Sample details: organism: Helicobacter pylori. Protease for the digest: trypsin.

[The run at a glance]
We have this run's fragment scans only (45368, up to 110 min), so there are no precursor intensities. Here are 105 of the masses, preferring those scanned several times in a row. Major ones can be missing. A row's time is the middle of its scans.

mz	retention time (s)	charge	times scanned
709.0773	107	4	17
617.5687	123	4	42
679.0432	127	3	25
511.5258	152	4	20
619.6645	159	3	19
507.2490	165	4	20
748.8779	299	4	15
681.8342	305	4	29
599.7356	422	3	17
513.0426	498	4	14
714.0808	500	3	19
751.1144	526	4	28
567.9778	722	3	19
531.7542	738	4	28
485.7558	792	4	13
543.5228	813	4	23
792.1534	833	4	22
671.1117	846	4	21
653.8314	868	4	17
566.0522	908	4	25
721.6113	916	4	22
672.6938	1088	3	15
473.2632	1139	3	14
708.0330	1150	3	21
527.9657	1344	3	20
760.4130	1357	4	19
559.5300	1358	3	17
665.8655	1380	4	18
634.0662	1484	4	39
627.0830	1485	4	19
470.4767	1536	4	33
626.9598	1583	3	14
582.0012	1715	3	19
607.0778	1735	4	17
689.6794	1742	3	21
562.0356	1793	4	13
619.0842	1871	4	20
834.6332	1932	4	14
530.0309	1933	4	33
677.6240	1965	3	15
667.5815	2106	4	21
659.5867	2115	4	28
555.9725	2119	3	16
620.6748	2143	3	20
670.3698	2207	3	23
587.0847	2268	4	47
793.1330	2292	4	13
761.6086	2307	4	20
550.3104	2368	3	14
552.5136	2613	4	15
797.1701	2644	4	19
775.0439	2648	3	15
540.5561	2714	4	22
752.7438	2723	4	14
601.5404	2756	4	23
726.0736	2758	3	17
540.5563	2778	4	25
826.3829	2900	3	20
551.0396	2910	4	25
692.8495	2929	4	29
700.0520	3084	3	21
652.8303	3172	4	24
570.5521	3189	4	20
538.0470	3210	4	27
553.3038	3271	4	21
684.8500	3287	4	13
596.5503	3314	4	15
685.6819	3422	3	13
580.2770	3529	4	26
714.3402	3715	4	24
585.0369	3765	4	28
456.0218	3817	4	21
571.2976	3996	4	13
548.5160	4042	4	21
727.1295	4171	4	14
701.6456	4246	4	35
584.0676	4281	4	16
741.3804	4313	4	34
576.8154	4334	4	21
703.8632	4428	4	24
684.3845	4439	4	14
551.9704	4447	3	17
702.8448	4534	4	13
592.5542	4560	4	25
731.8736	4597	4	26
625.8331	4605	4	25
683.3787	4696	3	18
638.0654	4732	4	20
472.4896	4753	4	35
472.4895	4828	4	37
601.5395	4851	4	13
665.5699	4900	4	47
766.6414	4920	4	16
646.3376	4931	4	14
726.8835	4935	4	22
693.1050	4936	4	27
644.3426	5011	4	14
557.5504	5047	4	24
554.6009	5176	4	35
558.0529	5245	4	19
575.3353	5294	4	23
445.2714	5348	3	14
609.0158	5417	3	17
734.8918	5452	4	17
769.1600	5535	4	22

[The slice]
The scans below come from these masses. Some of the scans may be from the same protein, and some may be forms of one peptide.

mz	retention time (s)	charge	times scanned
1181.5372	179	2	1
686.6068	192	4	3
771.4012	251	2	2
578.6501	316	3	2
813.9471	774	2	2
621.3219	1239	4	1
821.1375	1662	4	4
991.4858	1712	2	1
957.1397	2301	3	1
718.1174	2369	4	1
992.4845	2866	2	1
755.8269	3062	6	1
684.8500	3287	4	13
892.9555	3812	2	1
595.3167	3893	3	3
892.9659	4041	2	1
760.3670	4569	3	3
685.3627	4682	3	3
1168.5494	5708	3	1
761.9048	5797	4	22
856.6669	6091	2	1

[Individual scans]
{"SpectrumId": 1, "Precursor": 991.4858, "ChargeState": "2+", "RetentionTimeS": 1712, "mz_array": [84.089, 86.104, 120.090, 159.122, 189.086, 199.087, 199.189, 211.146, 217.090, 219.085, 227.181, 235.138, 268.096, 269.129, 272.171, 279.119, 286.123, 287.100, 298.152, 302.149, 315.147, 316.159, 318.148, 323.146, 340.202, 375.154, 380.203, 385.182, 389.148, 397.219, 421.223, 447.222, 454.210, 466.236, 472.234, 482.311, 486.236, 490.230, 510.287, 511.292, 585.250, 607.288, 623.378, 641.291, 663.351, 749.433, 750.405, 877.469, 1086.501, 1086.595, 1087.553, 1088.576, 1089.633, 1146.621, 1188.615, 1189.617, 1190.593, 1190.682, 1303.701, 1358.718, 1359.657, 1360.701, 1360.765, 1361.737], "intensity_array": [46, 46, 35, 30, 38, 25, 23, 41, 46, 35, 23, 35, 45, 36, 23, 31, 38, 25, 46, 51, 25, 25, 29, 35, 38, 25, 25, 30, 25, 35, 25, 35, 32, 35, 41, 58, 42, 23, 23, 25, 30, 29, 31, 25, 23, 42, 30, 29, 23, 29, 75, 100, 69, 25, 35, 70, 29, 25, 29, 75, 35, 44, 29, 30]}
Peak labels: none made
Peptide call: no confident match

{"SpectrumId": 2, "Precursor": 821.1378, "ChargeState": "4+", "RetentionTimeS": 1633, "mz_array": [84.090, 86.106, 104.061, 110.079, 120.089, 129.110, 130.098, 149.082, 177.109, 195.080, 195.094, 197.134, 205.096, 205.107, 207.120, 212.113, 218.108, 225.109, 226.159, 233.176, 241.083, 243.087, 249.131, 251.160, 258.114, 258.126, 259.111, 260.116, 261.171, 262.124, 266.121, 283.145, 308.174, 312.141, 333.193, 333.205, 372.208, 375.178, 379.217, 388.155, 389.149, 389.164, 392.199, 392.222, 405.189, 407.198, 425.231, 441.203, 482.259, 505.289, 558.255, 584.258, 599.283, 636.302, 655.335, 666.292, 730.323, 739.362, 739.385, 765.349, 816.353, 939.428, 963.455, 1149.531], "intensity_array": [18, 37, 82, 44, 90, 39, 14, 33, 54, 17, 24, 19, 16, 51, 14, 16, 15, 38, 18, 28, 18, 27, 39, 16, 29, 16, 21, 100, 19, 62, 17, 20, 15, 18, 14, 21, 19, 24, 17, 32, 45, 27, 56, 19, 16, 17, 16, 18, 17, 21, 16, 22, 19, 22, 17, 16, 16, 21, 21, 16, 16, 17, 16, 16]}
Peak labels: y3 at 392.199, y4 at 505.289, y6 at 739.385, y8 at 963.455, y8^2 at 482.259, y10 at 1149.531, y13^2 at 739.362, b2 at 260.116, b3 at 389.149, y3-NH3 at 375.178, y12-NH3^2 at 666.292, y13-H2O^2 at 730.323, b2-NH3 at 243.087, internal AGE at 258.114, internal GFG at 262.124, internal GHL at 308.174, internal AGHL at 379.217
Peptide call: MQEFLGFGVVGNFAGHLEQAGESHSFINMK (good)

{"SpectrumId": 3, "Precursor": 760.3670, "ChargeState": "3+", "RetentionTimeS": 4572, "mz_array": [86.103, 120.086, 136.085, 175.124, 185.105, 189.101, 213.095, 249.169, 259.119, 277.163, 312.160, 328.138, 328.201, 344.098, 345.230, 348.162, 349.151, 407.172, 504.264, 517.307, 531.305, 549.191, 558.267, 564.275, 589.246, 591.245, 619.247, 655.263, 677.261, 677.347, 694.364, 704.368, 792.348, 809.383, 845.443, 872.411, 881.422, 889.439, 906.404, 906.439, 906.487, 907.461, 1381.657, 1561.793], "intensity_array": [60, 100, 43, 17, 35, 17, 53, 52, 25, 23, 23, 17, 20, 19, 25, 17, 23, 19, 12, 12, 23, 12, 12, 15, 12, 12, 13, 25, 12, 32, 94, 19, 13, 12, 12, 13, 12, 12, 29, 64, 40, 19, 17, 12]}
Peak labels: y1 at 175.124, y3 at 345.230, y4 at 531.305, y5 at 694.364, y6 at 809.383, y7 at 906.439, y11 at 1381.657, b2 at 277.163, b4 at 504.264, y3-NH3 at 328.201, y5-NH3 at 677.347, y6-NH3 at 792.348, y7-NH3 at 889.439, a2 at 249.169, internal YWG at 407.172, internal PDYWG at 619.247
Peptide call: YLLNC[Carbamidomethyl]SFFQSLPDYWGLR (firm)

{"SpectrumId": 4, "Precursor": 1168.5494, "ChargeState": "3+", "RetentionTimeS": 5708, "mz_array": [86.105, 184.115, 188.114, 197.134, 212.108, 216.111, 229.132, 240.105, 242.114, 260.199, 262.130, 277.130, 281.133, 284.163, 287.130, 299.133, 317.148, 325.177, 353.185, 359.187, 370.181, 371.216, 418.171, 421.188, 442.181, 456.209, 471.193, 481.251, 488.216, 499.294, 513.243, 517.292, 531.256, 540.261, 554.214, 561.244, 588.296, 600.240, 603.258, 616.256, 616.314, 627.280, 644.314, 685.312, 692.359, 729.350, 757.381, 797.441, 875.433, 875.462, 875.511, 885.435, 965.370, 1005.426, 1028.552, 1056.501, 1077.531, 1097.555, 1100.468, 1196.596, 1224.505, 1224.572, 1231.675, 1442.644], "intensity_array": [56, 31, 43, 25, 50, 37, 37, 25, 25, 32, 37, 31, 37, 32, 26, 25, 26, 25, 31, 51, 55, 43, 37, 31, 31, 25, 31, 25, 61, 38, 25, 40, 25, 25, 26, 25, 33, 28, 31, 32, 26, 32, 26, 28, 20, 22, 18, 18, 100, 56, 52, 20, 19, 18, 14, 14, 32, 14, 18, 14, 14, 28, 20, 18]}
Peak labels: y2 at 260.199, y4 at 517.292, y7 at 875.462, y9 at 1077.531, y10 at 1224.572, y12 at 1442.644, b3 at 317.148, b6 at 588.296, b10 at 1005.426, y3-NH3 at 371.216, y4-H2O at 499.294, b3-H2O at 299.133, b4-H2O at 370.181, b7-NH3 at 685.312, internal TAN at 287.130, internal PNFE at 488.216, internal PNFEQL at 729.350
Peptide call: NTTASINSTDLLLTANAMLDSMFSDPNFEQLK isolated at M+1 (tentative); or NTTASINSTDLLLTAN[Deamidated]AMLDSMFSDPNFEQLK (tentative)

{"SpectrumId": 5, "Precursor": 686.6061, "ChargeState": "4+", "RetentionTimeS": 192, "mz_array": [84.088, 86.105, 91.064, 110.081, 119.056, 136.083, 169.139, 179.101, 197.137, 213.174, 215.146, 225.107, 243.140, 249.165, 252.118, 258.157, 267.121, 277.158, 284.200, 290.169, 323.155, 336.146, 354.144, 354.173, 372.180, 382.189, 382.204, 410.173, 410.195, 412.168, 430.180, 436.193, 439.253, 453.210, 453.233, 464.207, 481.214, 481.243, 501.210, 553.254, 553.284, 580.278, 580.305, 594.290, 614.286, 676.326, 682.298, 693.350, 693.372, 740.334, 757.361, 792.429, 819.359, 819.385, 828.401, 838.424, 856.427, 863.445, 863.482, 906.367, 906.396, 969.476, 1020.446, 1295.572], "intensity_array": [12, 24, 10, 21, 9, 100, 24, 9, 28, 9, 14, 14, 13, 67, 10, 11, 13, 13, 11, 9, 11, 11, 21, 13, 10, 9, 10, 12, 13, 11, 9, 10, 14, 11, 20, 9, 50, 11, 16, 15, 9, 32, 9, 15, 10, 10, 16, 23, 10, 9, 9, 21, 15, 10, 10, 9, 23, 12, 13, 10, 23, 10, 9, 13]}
Peak labels: y4 at 553.254, y5 at 682.298, y6 at 819.359, y6^2 at 410.195, y7 at 906.396, y10 at 1295.572, y14^2 at 838.424, b2 at 277.158, b7 at 757.361, b8 at 856.427, y3-H2O at 372.180, b7-NH3 at 740.334, a2 at 249.165, internal AVL at 284.200, internal SHE at 354.144, internal SANH at 410.173, internal PVLE at 439.253, internal FSHE at 501.210
Peptide call: YISANHAVLVAPVLELFSHEYNEK (good)

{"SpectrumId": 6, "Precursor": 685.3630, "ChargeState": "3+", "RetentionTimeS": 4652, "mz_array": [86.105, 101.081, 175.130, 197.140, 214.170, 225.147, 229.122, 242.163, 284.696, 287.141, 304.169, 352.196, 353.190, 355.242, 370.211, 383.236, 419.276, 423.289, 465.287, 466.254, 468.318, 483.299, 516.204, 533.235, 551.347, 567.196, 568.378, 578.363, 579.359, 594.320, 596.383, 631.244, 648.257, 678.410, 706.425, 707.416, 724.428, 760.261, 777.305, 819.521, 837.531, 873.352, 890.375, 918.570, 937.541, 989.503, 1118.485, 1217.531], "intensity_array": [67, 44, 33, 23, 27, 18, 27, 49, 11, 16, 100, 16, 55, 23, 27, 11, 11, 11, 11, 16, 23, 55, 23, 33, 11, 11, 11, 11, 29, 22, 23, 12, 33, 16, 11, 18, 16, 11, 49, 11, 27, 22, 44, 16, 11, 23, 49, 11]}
Peak labels: y2 at 304.169, y4 at 533.235, y5 at 648.257, y6 at 777.305, y7 at 890.375, y9 at 1118.485, y10 at 1217.531, b3 at 370.211, b4 at 483.299, b5 at 596.383, b6 at 724.428, b7 at 837.531, y2-NH3 at 287.141, y4-NH3 at 516.204, y5-NH3 at 631.244, y6-NH3 at 760.261, y7-NH3 at 873.352, b3-H2O at 352.196, b3-NH3 at 353.190, b4-H2O at 465.287, b4-NH3 at 466.254, b5-H2O at 578.363, b5-NH3 at 579.359, b6-H2O at 706.425, b6-NH3 at 707.416, b7-H2O at 819.521, b8-H2O at 918.570, a5 at 568.378, internal VE at 229.122, internal LQL at 355.242, internal LQLI at 468.318
Peptide call: QLQLIQLVEVLEDNDER (firm)

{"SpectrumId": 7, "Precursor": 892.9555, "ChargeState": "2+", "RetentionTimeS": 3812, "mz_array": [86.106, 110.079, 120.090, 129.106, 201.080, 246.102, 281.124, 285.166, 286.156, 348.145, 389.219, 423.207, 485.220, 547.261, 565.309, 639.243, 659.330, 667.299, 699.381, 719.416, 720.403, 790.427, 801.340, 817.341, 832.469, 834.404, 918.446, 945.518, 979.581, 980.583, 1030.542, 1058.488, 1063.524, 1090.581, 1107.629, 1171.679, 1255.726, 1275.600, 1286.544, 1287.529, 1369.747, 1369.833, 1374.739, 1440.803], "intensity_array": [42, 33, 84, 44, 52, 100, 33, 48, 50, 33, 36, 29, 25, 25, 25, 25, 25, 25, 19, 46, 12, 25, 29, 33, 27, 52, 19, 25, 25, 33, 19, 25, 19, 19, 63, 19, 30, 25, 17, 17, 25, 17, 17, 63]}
Peak labels: y6 at 720.403, y8 at 980.583, y10 at 1255.726, y11 at 1369.747, y12 at 1440.803, b2 at 246.102, b6-H2O at 659.330
Peptide call: MNVANFQFLFDLGLR (good)

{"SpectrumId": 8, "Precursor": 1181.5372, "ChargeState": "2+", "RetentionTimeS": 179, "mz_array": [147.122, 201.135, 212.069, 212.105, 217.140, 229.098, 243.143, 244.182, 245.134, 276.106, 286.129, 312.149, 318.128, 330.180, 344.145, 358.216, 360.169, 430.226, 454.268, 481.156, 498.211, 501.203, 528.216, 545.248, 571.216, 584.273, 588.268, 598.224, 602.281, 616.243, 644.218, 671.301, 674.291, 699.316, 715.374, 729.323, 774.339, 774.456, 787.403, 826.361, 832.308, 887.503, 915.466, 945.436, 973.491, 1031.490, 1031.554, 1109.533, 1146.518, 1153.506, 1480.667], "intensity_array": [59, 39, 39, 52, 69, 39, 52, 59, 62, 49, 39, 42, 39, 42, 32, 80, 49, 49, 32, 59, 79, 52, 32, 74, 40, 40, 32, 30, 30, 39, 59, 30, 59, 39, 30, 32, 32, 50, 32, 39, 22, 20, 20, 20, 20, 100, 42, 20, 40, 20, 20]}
Peak labels: y4 at 430.226, y5 at 545.248, y6 at 674.291, y9 at 1031.490, y10 at 1146.518, b7 at 774.339, y5-NH3 at 528.216, b5-NH3 at 481.156, b6-NH3 at 644.218, internal PFLED at 602.281
Peptide call: DPNNGYISLEIDPFLEDDAPK (good)

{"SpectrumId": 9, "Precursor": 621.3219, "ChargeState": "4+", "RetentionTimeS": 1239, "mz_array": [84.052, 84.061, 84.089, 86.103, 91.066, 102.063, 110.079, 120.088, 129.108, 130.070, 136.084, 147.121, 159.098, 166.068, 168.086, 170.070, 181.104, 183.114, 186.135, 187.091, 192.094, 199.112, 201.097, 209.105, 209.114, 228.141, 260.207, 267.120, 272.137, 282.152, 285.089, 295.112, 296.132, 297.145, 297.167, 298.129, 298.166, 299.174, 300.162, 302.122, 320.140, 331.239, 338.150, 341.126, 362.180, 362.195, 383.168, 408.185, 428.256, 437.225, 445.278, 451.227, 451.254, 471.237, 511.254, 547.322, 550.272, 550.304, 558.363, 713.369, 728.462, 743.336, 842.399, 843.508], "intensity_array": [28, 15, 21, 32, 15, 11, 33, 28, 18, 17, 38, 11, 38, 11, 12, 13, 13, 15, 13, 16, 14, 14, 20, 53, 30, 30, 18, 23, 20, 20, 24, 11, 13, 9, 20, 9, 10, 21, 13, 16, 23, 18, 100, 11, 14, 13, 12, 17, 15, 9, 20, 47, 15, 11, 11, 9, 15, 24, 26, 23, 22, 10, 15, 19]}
Peak labels: y2 at 260.207, y3 at 331.239, y4 at 445.278, y5 at 558.363, y7 at 728.462, y8 at 843.508, b2 at 209.105, b3 at 338.150, b4 at 451.227, b5 at 550.304, b6 at 713.369, b7 at 842.399, y4-NH3 at 428.256, b3-H2O at 320.140, a2 at 181.104, internal LNA at 299.174
Peptide call: AHELVYEWDTPAKVDGILNALK (fair); or AHELVYEWDTPAQVDGILNALK (speculative)

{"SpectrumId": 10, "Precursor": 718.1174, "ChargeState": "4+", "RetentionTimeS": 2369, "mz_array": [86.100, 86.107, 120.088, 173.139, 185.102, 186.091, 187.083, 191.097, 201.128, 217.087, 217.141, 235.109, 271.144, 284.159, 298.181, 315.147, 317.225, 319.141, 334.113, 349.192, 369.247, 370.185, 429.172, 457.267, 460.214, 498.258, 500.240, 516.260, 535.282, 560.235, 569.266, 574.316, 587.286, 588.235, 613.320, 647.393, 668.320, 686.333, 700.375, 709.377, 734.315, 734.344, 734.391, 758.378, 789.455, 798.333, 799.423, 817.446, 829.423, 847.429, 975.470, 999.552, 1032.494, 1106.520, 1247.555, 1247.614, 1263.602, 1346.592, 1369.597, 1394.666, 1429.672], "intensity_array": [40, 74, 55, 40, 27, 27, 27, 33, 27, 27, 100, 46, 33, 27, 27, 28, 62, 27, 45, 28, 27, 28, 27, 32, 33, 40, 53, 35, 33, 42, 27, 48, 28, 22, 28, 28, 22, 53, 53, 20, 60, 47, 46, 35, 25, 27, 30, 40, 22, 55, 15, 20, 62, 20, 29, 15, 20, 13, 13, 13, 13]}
Peak labels: y3 at 317.225, y6 at 574.316, y7 at 734.344, y8 at 847.429, y9 at 975.470, y10 at 1032.494, y12 at 1247.614, y13 at 1394.666, b3 at 298.181, b8 at 817.446, y8-H2O at 829.423, b6-H2O at 613.320, b7-H2O at 700.375, b8-H2O at 799.423, a8 at 789.455, internal PSV at 284.159, internal PFSQ at 460.214
Peptide call: LPSVSFSVVSM[Oxidation]DLPFSQGQIC[Carbamidomethyl]GAEGIK (good)

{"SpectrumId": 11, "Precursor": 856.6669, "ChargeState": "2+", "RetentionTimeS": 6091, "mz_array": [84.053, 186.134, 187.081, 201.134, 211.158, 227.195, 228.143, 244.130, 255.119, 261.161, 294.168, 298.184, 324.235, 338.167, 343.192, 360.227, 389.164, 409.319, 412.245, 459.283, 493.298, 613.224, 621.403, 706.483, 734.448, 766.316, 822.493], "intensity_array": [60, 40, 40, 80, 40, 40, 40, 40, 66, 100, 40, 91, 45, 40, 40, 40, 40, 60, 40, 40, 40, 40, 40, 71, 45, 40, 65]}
Peak labels: none made
Peptide call: unidentified

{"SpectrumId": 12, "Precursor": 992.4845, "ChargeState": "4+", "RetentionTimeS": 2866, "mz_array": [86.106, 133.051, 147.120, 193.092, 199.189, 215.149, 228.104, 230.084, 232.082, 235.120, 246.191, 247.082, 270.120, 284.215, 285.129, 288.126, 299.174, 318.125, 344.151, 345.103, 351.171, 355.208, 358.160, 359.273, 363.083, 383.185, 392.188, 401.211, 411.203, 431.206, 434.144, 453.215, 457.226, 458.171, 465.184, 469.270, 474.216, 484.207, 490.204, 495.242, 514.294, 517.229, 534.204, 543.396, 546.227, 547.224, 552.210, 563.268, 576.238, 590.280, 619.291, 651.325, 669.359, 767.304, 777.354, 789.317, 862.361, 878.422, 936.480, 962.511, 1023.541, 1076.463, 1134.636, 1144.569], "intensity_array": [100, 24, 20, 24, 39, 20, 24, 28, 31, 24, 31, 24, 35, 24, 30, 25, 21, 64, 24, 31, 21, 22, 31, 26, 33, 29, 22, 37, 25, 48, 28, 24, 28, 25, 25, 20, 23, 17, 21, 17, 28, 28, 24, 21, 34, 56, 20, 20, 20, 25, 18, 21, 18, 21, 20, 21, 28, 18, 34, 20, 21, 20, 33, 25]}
Peak labels: none made
Peptide call: not identified

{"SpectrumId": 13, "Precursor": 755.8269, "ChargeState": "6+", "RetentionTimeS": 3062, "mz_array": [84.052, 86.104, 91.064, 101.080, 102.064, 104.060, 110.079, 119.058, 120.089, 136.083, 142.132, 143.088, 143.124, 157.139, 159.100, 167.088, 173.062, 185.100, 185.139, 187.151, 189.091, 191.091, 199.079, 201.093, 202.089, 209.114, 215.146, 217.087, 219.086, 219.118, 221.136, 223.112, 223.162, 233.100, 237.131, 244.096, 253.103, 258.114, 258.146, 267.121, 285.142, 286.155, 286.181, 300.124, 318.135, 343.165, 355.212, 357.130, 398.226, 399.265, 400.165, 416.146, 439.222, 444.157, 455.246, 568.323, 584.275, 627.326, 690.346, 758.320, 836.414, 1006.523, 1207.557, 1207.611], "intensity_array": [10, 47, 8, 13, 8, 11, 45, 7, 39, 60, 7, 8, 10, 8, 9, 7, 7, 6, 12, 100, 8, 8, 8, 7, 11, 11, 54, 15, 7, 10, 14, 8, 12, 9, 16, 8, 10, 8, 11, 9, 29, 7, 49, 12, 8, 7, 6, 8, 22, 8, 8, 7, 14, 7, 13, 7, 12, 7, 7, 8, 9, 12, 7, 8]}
Peak labels: none made
Peptide call: not identified

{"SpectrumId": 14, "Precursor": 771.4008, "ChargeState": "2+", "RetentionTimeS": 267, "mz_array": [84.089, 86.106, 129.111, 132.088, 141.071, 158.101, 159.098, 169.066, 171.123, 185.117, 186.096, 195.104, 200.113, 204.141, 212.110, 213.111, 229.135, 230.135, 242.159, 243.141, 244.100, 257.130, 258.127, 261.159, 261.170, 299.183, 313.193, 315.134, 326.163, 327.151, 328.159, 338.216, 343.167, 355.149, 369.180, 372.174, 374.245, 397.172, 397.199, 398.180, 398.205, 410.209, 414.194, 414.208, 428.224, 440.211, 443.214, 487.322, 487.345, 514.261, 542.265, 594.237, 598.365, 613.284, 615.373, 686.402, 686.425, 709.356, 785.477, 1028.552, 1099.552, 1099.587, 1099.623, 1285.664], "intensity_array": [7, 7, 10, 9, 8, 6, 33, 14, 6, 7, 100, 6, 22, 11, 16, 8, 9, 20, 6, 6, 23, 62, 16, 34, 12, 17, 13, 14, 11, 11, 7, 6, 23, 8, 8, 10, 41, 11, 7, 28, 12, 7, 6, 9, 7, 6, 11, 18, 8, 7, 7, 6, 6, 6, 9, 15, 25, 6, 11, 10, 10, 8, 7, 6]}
Peak labels: y2 at 204.141, y3 at 261.159, y4 at 374.245, y5 at 487.322, y6 at 615.373, y7 at 686.425, y8 at 785.477, y10 at 1028.552, y11 at 1099.623, y12 at 1285.664, b2 at 186.096, b3 at 257.130, b4 at 443.214, b5 at 514.261, y6-NH3 at 598.365, b2-NH3 at 169.066, a3 at 229.135, internal AQI at 313.193, internal ANE at 315.134, internal NEV at 343.167, internal NAW at 372.174, internal ANEV at 414.208, internal EVAQ at 428.224
Peptide call: ANAWANEVAQILGGK (firm)

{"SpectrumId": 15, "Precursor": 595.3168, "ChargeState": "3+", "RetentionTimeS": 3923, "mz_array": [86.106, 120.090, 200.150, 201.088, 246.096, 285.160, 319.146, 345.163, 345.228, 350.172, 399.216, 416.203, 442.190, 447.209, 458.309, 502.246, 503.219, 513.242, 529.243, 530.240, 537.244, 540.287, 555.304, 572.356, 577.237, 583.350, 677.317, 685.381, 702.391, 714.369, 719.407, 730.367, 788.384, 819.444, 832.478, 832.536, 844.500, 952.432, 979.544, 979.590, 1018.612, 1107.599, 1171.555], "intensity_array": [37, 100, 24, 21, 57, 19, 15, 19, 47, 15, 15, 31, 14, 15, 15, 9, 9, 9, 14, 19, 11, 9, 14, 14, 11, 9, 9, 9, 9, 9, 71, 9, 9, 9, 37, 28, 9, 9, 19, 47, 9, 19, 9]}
Peak labels: y3 at 345.228, y4 at 458.309, y5 at 572.356, y6 at 719.407, y7 at 832.478, y8 at 979.590, y9 at 1107.599, b2 at 246.096, b3 at 345.163, b4 at 416.203, b5 at 530.240, b6 at 677.317, b8 at 952.432, y5-NH3 at 555.304, y6-NH3 at 702.391, a5 at 502.246, internal NVA at 285.160, internal NFQF at 537.244
Peptide call: MNVANFQFLFNLGLR (good)

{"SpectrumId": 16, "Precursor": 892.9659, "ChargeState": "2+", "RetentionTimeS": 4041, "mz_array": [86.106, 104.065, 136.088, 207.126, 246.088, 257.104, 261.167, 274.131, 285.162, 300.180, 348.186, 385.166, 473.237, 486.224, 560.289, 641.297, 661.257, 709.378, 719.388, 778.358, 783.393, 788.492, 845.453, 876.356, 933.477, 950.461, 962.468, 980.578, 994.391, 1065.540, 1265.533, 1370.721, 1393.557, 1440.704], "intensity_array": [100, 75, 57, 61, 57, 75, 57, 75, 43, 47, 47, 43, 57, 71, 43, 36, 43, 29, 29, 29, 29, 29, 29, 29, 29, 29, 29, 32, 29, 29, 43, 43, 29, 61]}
Peak labels: y8 at 980.578, b2 at 246.088, b9 at 1065.540, b12 at 1440.704
Peptide call: MNVANFQFLFDLGLR (good)

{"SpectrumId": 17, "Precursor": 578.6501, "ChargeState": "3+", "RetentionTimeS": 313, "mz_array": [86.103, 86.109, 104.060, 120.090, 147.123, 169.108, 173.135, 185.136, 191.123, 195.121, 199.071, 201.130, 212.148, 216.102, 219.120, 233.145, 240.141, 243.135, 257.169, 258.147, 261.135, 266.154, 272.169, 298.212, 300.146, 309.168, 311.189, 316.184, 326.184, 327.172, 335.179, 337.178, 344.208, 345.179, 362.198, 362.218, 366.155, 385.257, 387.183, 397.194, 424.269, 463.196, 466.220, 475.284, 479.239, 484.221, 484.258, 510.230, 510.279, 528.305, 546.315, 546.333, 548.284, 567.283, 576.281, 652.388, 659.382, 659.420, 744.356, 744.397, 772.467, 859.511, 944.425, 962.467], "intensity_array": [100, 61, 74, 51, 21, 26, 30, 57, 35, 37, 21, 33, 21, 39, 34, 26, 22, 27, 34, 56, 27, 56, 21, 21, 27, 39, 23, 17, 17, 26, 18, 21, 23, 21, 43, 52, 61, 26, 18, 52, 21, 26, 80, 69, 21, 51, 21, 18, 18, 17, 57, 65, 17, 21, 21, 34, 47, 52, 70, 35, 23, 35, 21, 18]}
Peak labels: y3 at 362.198, y4 at 475.284, y5 at 546.333, y6 at 659.420, y7 at 772.467, y8 at 859.511, b2 at 219.120, b3 at 366.155, b4 at 479.239, b5 at 576.281, b7 at 744.356, b9 at 962.467, y2-NH3 at 258.147, y3-NH3 at 345.179, y5-H2O at 528.305, b9-H2O at 944.425, a2 at 191.123, a5 at 548.284, internal PPA at 266.154, internal LIA at 298.212, internal PPAM at 397.194, internal PPAMS at 484.221
Peptide call: AFM[Oxidation]LPPAMSLIALSQK (firm)

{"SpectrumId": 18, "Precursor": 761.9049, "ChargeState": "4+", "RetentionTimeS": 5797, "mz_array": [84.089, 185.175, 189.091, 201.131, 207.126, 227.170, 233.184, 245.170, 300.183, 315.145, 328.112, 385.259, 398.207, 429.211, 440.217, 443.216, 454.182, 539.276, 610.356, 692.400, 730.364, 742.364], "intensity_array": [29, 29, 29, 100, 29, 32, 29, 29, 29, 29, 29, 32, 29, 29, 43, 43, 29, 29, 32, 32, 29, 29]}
Peak labels: none made
Peptide call: no reliable match

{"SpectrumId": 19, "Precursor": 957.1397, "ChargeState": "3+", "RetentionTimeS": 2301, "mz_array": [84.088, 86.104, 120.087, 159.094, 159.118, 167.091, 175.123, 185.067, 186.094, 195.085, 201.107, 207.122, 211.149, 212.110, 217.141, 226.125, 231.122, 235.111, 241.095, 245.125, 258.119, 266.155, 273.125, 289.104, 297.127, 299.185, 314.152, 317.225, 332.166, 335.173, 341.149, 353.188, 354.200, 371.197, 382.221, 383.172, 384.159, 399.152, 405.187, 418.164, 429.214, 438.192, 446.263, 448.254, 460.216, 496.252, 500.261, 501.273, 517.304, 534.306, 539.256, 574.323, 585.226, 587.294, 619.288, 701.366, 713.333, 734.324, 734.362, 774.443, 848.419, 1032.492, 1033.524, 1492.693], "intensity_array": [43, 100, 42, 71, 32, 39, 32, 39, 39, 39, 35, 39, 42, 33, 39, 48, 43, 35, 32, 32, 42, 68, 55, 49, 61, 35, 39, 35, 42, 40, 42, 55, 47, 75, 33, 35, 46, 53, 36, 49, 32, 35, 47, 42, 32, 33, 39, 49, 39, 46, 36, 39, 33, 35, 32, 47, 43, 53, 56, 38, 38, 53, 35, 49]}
The same neutral mass as scan 10, at another charge. Recurring here: scan 10's y3, y6 and y10.
Peak labels: y3 at 317.225, y3^2 at 159.118, y4 at 446.263, y5 at 517.304, y6 at 574.323, y7 at 734.362, y10 at 1032.492, b2 at 211.149, y5-NH3 at 500.261
Peptide call: LPSVSFSVVSM[Oxidation]DLPFSQGQIC[Carbamidomethyl]GAEGIK (good)

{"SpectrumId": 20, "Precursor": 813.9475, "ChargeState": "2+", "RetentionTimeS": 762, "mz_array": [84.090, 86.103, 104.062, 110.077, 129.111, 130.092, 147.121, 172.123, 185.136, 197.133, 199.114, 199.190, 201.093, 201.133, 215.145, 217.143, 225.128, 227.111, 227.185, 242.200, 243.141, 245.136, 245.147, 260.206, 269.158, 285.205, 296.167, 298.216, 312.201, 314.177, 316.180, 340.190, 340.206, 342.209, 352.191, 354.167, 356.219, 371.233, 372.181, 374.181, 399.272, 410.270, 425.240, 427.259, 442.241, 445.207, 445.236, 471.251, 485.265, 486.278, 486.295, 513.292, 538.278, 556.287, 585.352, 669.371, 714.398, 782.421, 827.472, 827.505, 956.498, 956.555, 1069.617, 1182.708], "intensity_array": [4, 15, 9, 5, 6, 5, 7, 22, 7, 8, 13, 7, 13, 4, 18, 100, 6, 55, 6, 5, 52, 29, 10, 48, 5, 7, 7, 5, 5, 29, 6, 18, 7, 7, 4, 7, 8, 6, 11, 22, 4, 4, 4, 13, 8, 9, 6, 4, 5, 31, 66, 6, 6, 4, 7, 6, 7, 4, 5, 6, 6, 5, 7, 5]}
Peak labels: y2 at 260.206, y4 at 486.295, y5 at 585.352, y6 at 714.398, y7 at 827.472, y8 at 956.555, y9 at 1069.617, y10 at 1182.708, b2 at 245.136, b3 at 374.181, b4 at 445.207, y1-NH3 at 130.092, y3-H2O at 371.233, b7-H2O at 782.421, a2 at 217.143, internal LEA-H2O at 296.167, internal ALL at 298.216, internal LEA at 314.177, internal PEI at 340.190, internal LEV at 342.209, internal ELE-H2O at 354.167, internal LLE at 356.219, internal ELE at 372.181, internal LEAL at 427.259, internal ELEV at 471.251, internal LELE at 485.265
Peptide call: MLEALLELEVPEIK (firm)

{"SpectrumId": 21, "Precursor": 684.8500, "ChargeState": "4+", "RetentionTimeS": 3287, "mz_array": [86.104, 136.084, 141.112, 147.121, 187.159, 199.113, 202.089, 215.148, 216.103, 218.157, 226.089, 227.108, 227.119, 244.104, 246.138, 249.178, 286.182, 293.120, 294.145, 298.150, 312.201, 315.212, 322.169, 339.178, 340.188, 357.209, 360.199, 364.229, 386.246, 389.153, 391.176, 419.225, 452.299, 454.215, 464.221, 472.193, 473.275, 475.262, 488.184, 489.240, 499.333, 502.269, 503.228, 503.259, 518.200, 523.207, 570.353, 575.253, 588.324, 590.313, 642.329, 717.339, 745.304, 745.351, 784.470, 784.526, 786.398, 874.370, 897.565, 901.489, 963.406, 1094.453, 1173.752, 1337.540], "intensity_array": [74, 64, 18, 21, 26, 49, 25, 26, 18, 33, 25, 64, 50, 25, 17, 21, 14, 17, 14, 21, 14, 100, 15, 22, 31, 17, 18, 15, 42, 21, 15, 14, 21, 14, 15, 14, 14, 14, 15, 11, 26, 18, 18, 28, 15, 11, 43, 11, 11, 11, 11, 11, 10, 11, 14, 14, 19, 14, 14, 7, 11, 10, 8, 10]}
Peak labels: y2 at 218.157, y3 at 315.212, y4 at 386.246, y5 at 499.333, y6 at 570.353, y8 at 784.470, y9 at 897.565, y11 at 1173.752, b4 at 472.193, b6 at 745.304, b7 at 874.370, b11 at 1337.540, b2-H2O at 226.089, b3-H2O at 339.178, a2 at 216.103, internal PEI at 340.188, internal IDC[Carbamidomethyl] at 389.153
Peptide call: ENIDC[Carbamidomethyl]IEYSNVPEIYITLALAPAK (firm)

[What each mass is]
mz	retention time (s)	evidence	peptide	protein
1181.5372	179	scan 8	DPNNGYISLEIDPFLEDDAPK	tal
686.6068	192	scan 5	YISANHAVLVAPVLELFSHEYNEK	Arginine decarboxylase (A0A1Q2SC90)
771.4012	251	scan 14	ANAWANEVAQILGGK	a variant or close relative of alaS
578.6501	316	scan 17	AFM[Oxidation]LPPAMSLIALSQK	jhp_0673
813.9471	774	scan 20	MLEALLELEVPEIK	nusA
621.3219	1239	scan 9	AHELVYEWDTPAKVDGILNALK (uncertain)	a variant or close relative of jhp_0673, if the peptide is right
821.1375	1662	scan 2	MQEFLGFGVVGNFAGHLEQAGESHSFINMK	Valyl-tRNA synthetase (A0AB37V114)
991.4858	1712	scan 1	unknown	-
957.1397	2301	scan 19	LPSVSFSVVSM[Oxidation]DLPFSQGQIC[Carbamidomethyl]GAEGIK	a variant or close relative of tpx
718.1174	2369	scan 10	LPSVSFSVVSM[Oxidation]DLPFSQGQIC[Carbamidomethyl]GAEGIK	a variant or close relative of tpx
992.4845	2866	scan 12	unknown	-
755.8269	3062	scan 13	unknown	-
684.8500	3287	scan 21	ENIDC[Carbamidomethyl]IEYSNVPEIYITLALAPAK	nusA
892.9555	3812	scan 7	MNVANFQFLFDLGLR	a variant or close relative of SabA N-terminal extracellular adhesion domain-containing protein (A0AAX0RKH3)
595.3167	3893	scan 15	MNVANFQFLFNLGLR	a variant or close relative of SabA N-terminal extracellular adhesion domain-containing protein (A0AAX0RKH3)
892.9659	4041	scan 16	MNVANFQFLFDLGLR	a variant or close relative of SabA N-terminal extracellular adhesion domain-containing protein (A0AAX0RKH3)
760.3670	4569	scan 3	YLLNC[Carbamidomethyl]SFFQSLPDYWGLR	Arginine decarboxylase (A0A1Q2SC90)
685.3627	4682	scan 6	QLQLIQLVEVLEDNDER	a variant or close relative of nusA
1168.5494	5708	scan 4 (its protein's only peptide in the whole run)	NTTASINSTDLLLTANAMLDSMFSDPNFEQLK isolated at M+1 (uncertain)	lpoB (rests on one peptide)
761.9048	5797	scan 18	unknown	-
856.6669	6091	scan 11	unknown	-

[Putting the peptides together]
- Scans 3 and 5: 2 peptides of Arginine decarboxylase (B0X69_01055, A0A1Q2SC90). These scans cover residues 328-351 and 444-461 of its 615 residues.
- Scans 6, 20 and 21: 3 peptides of Transcription termination/antitermination protein NusA (nusA, P55977) or of its close relatives.
- Scans 7, 15 and 16: 2 peptides of SabA N-terminal extracellular adhesion domain-containing protein (BB432_01705, A0AAX0RKH3) or of its close relatives.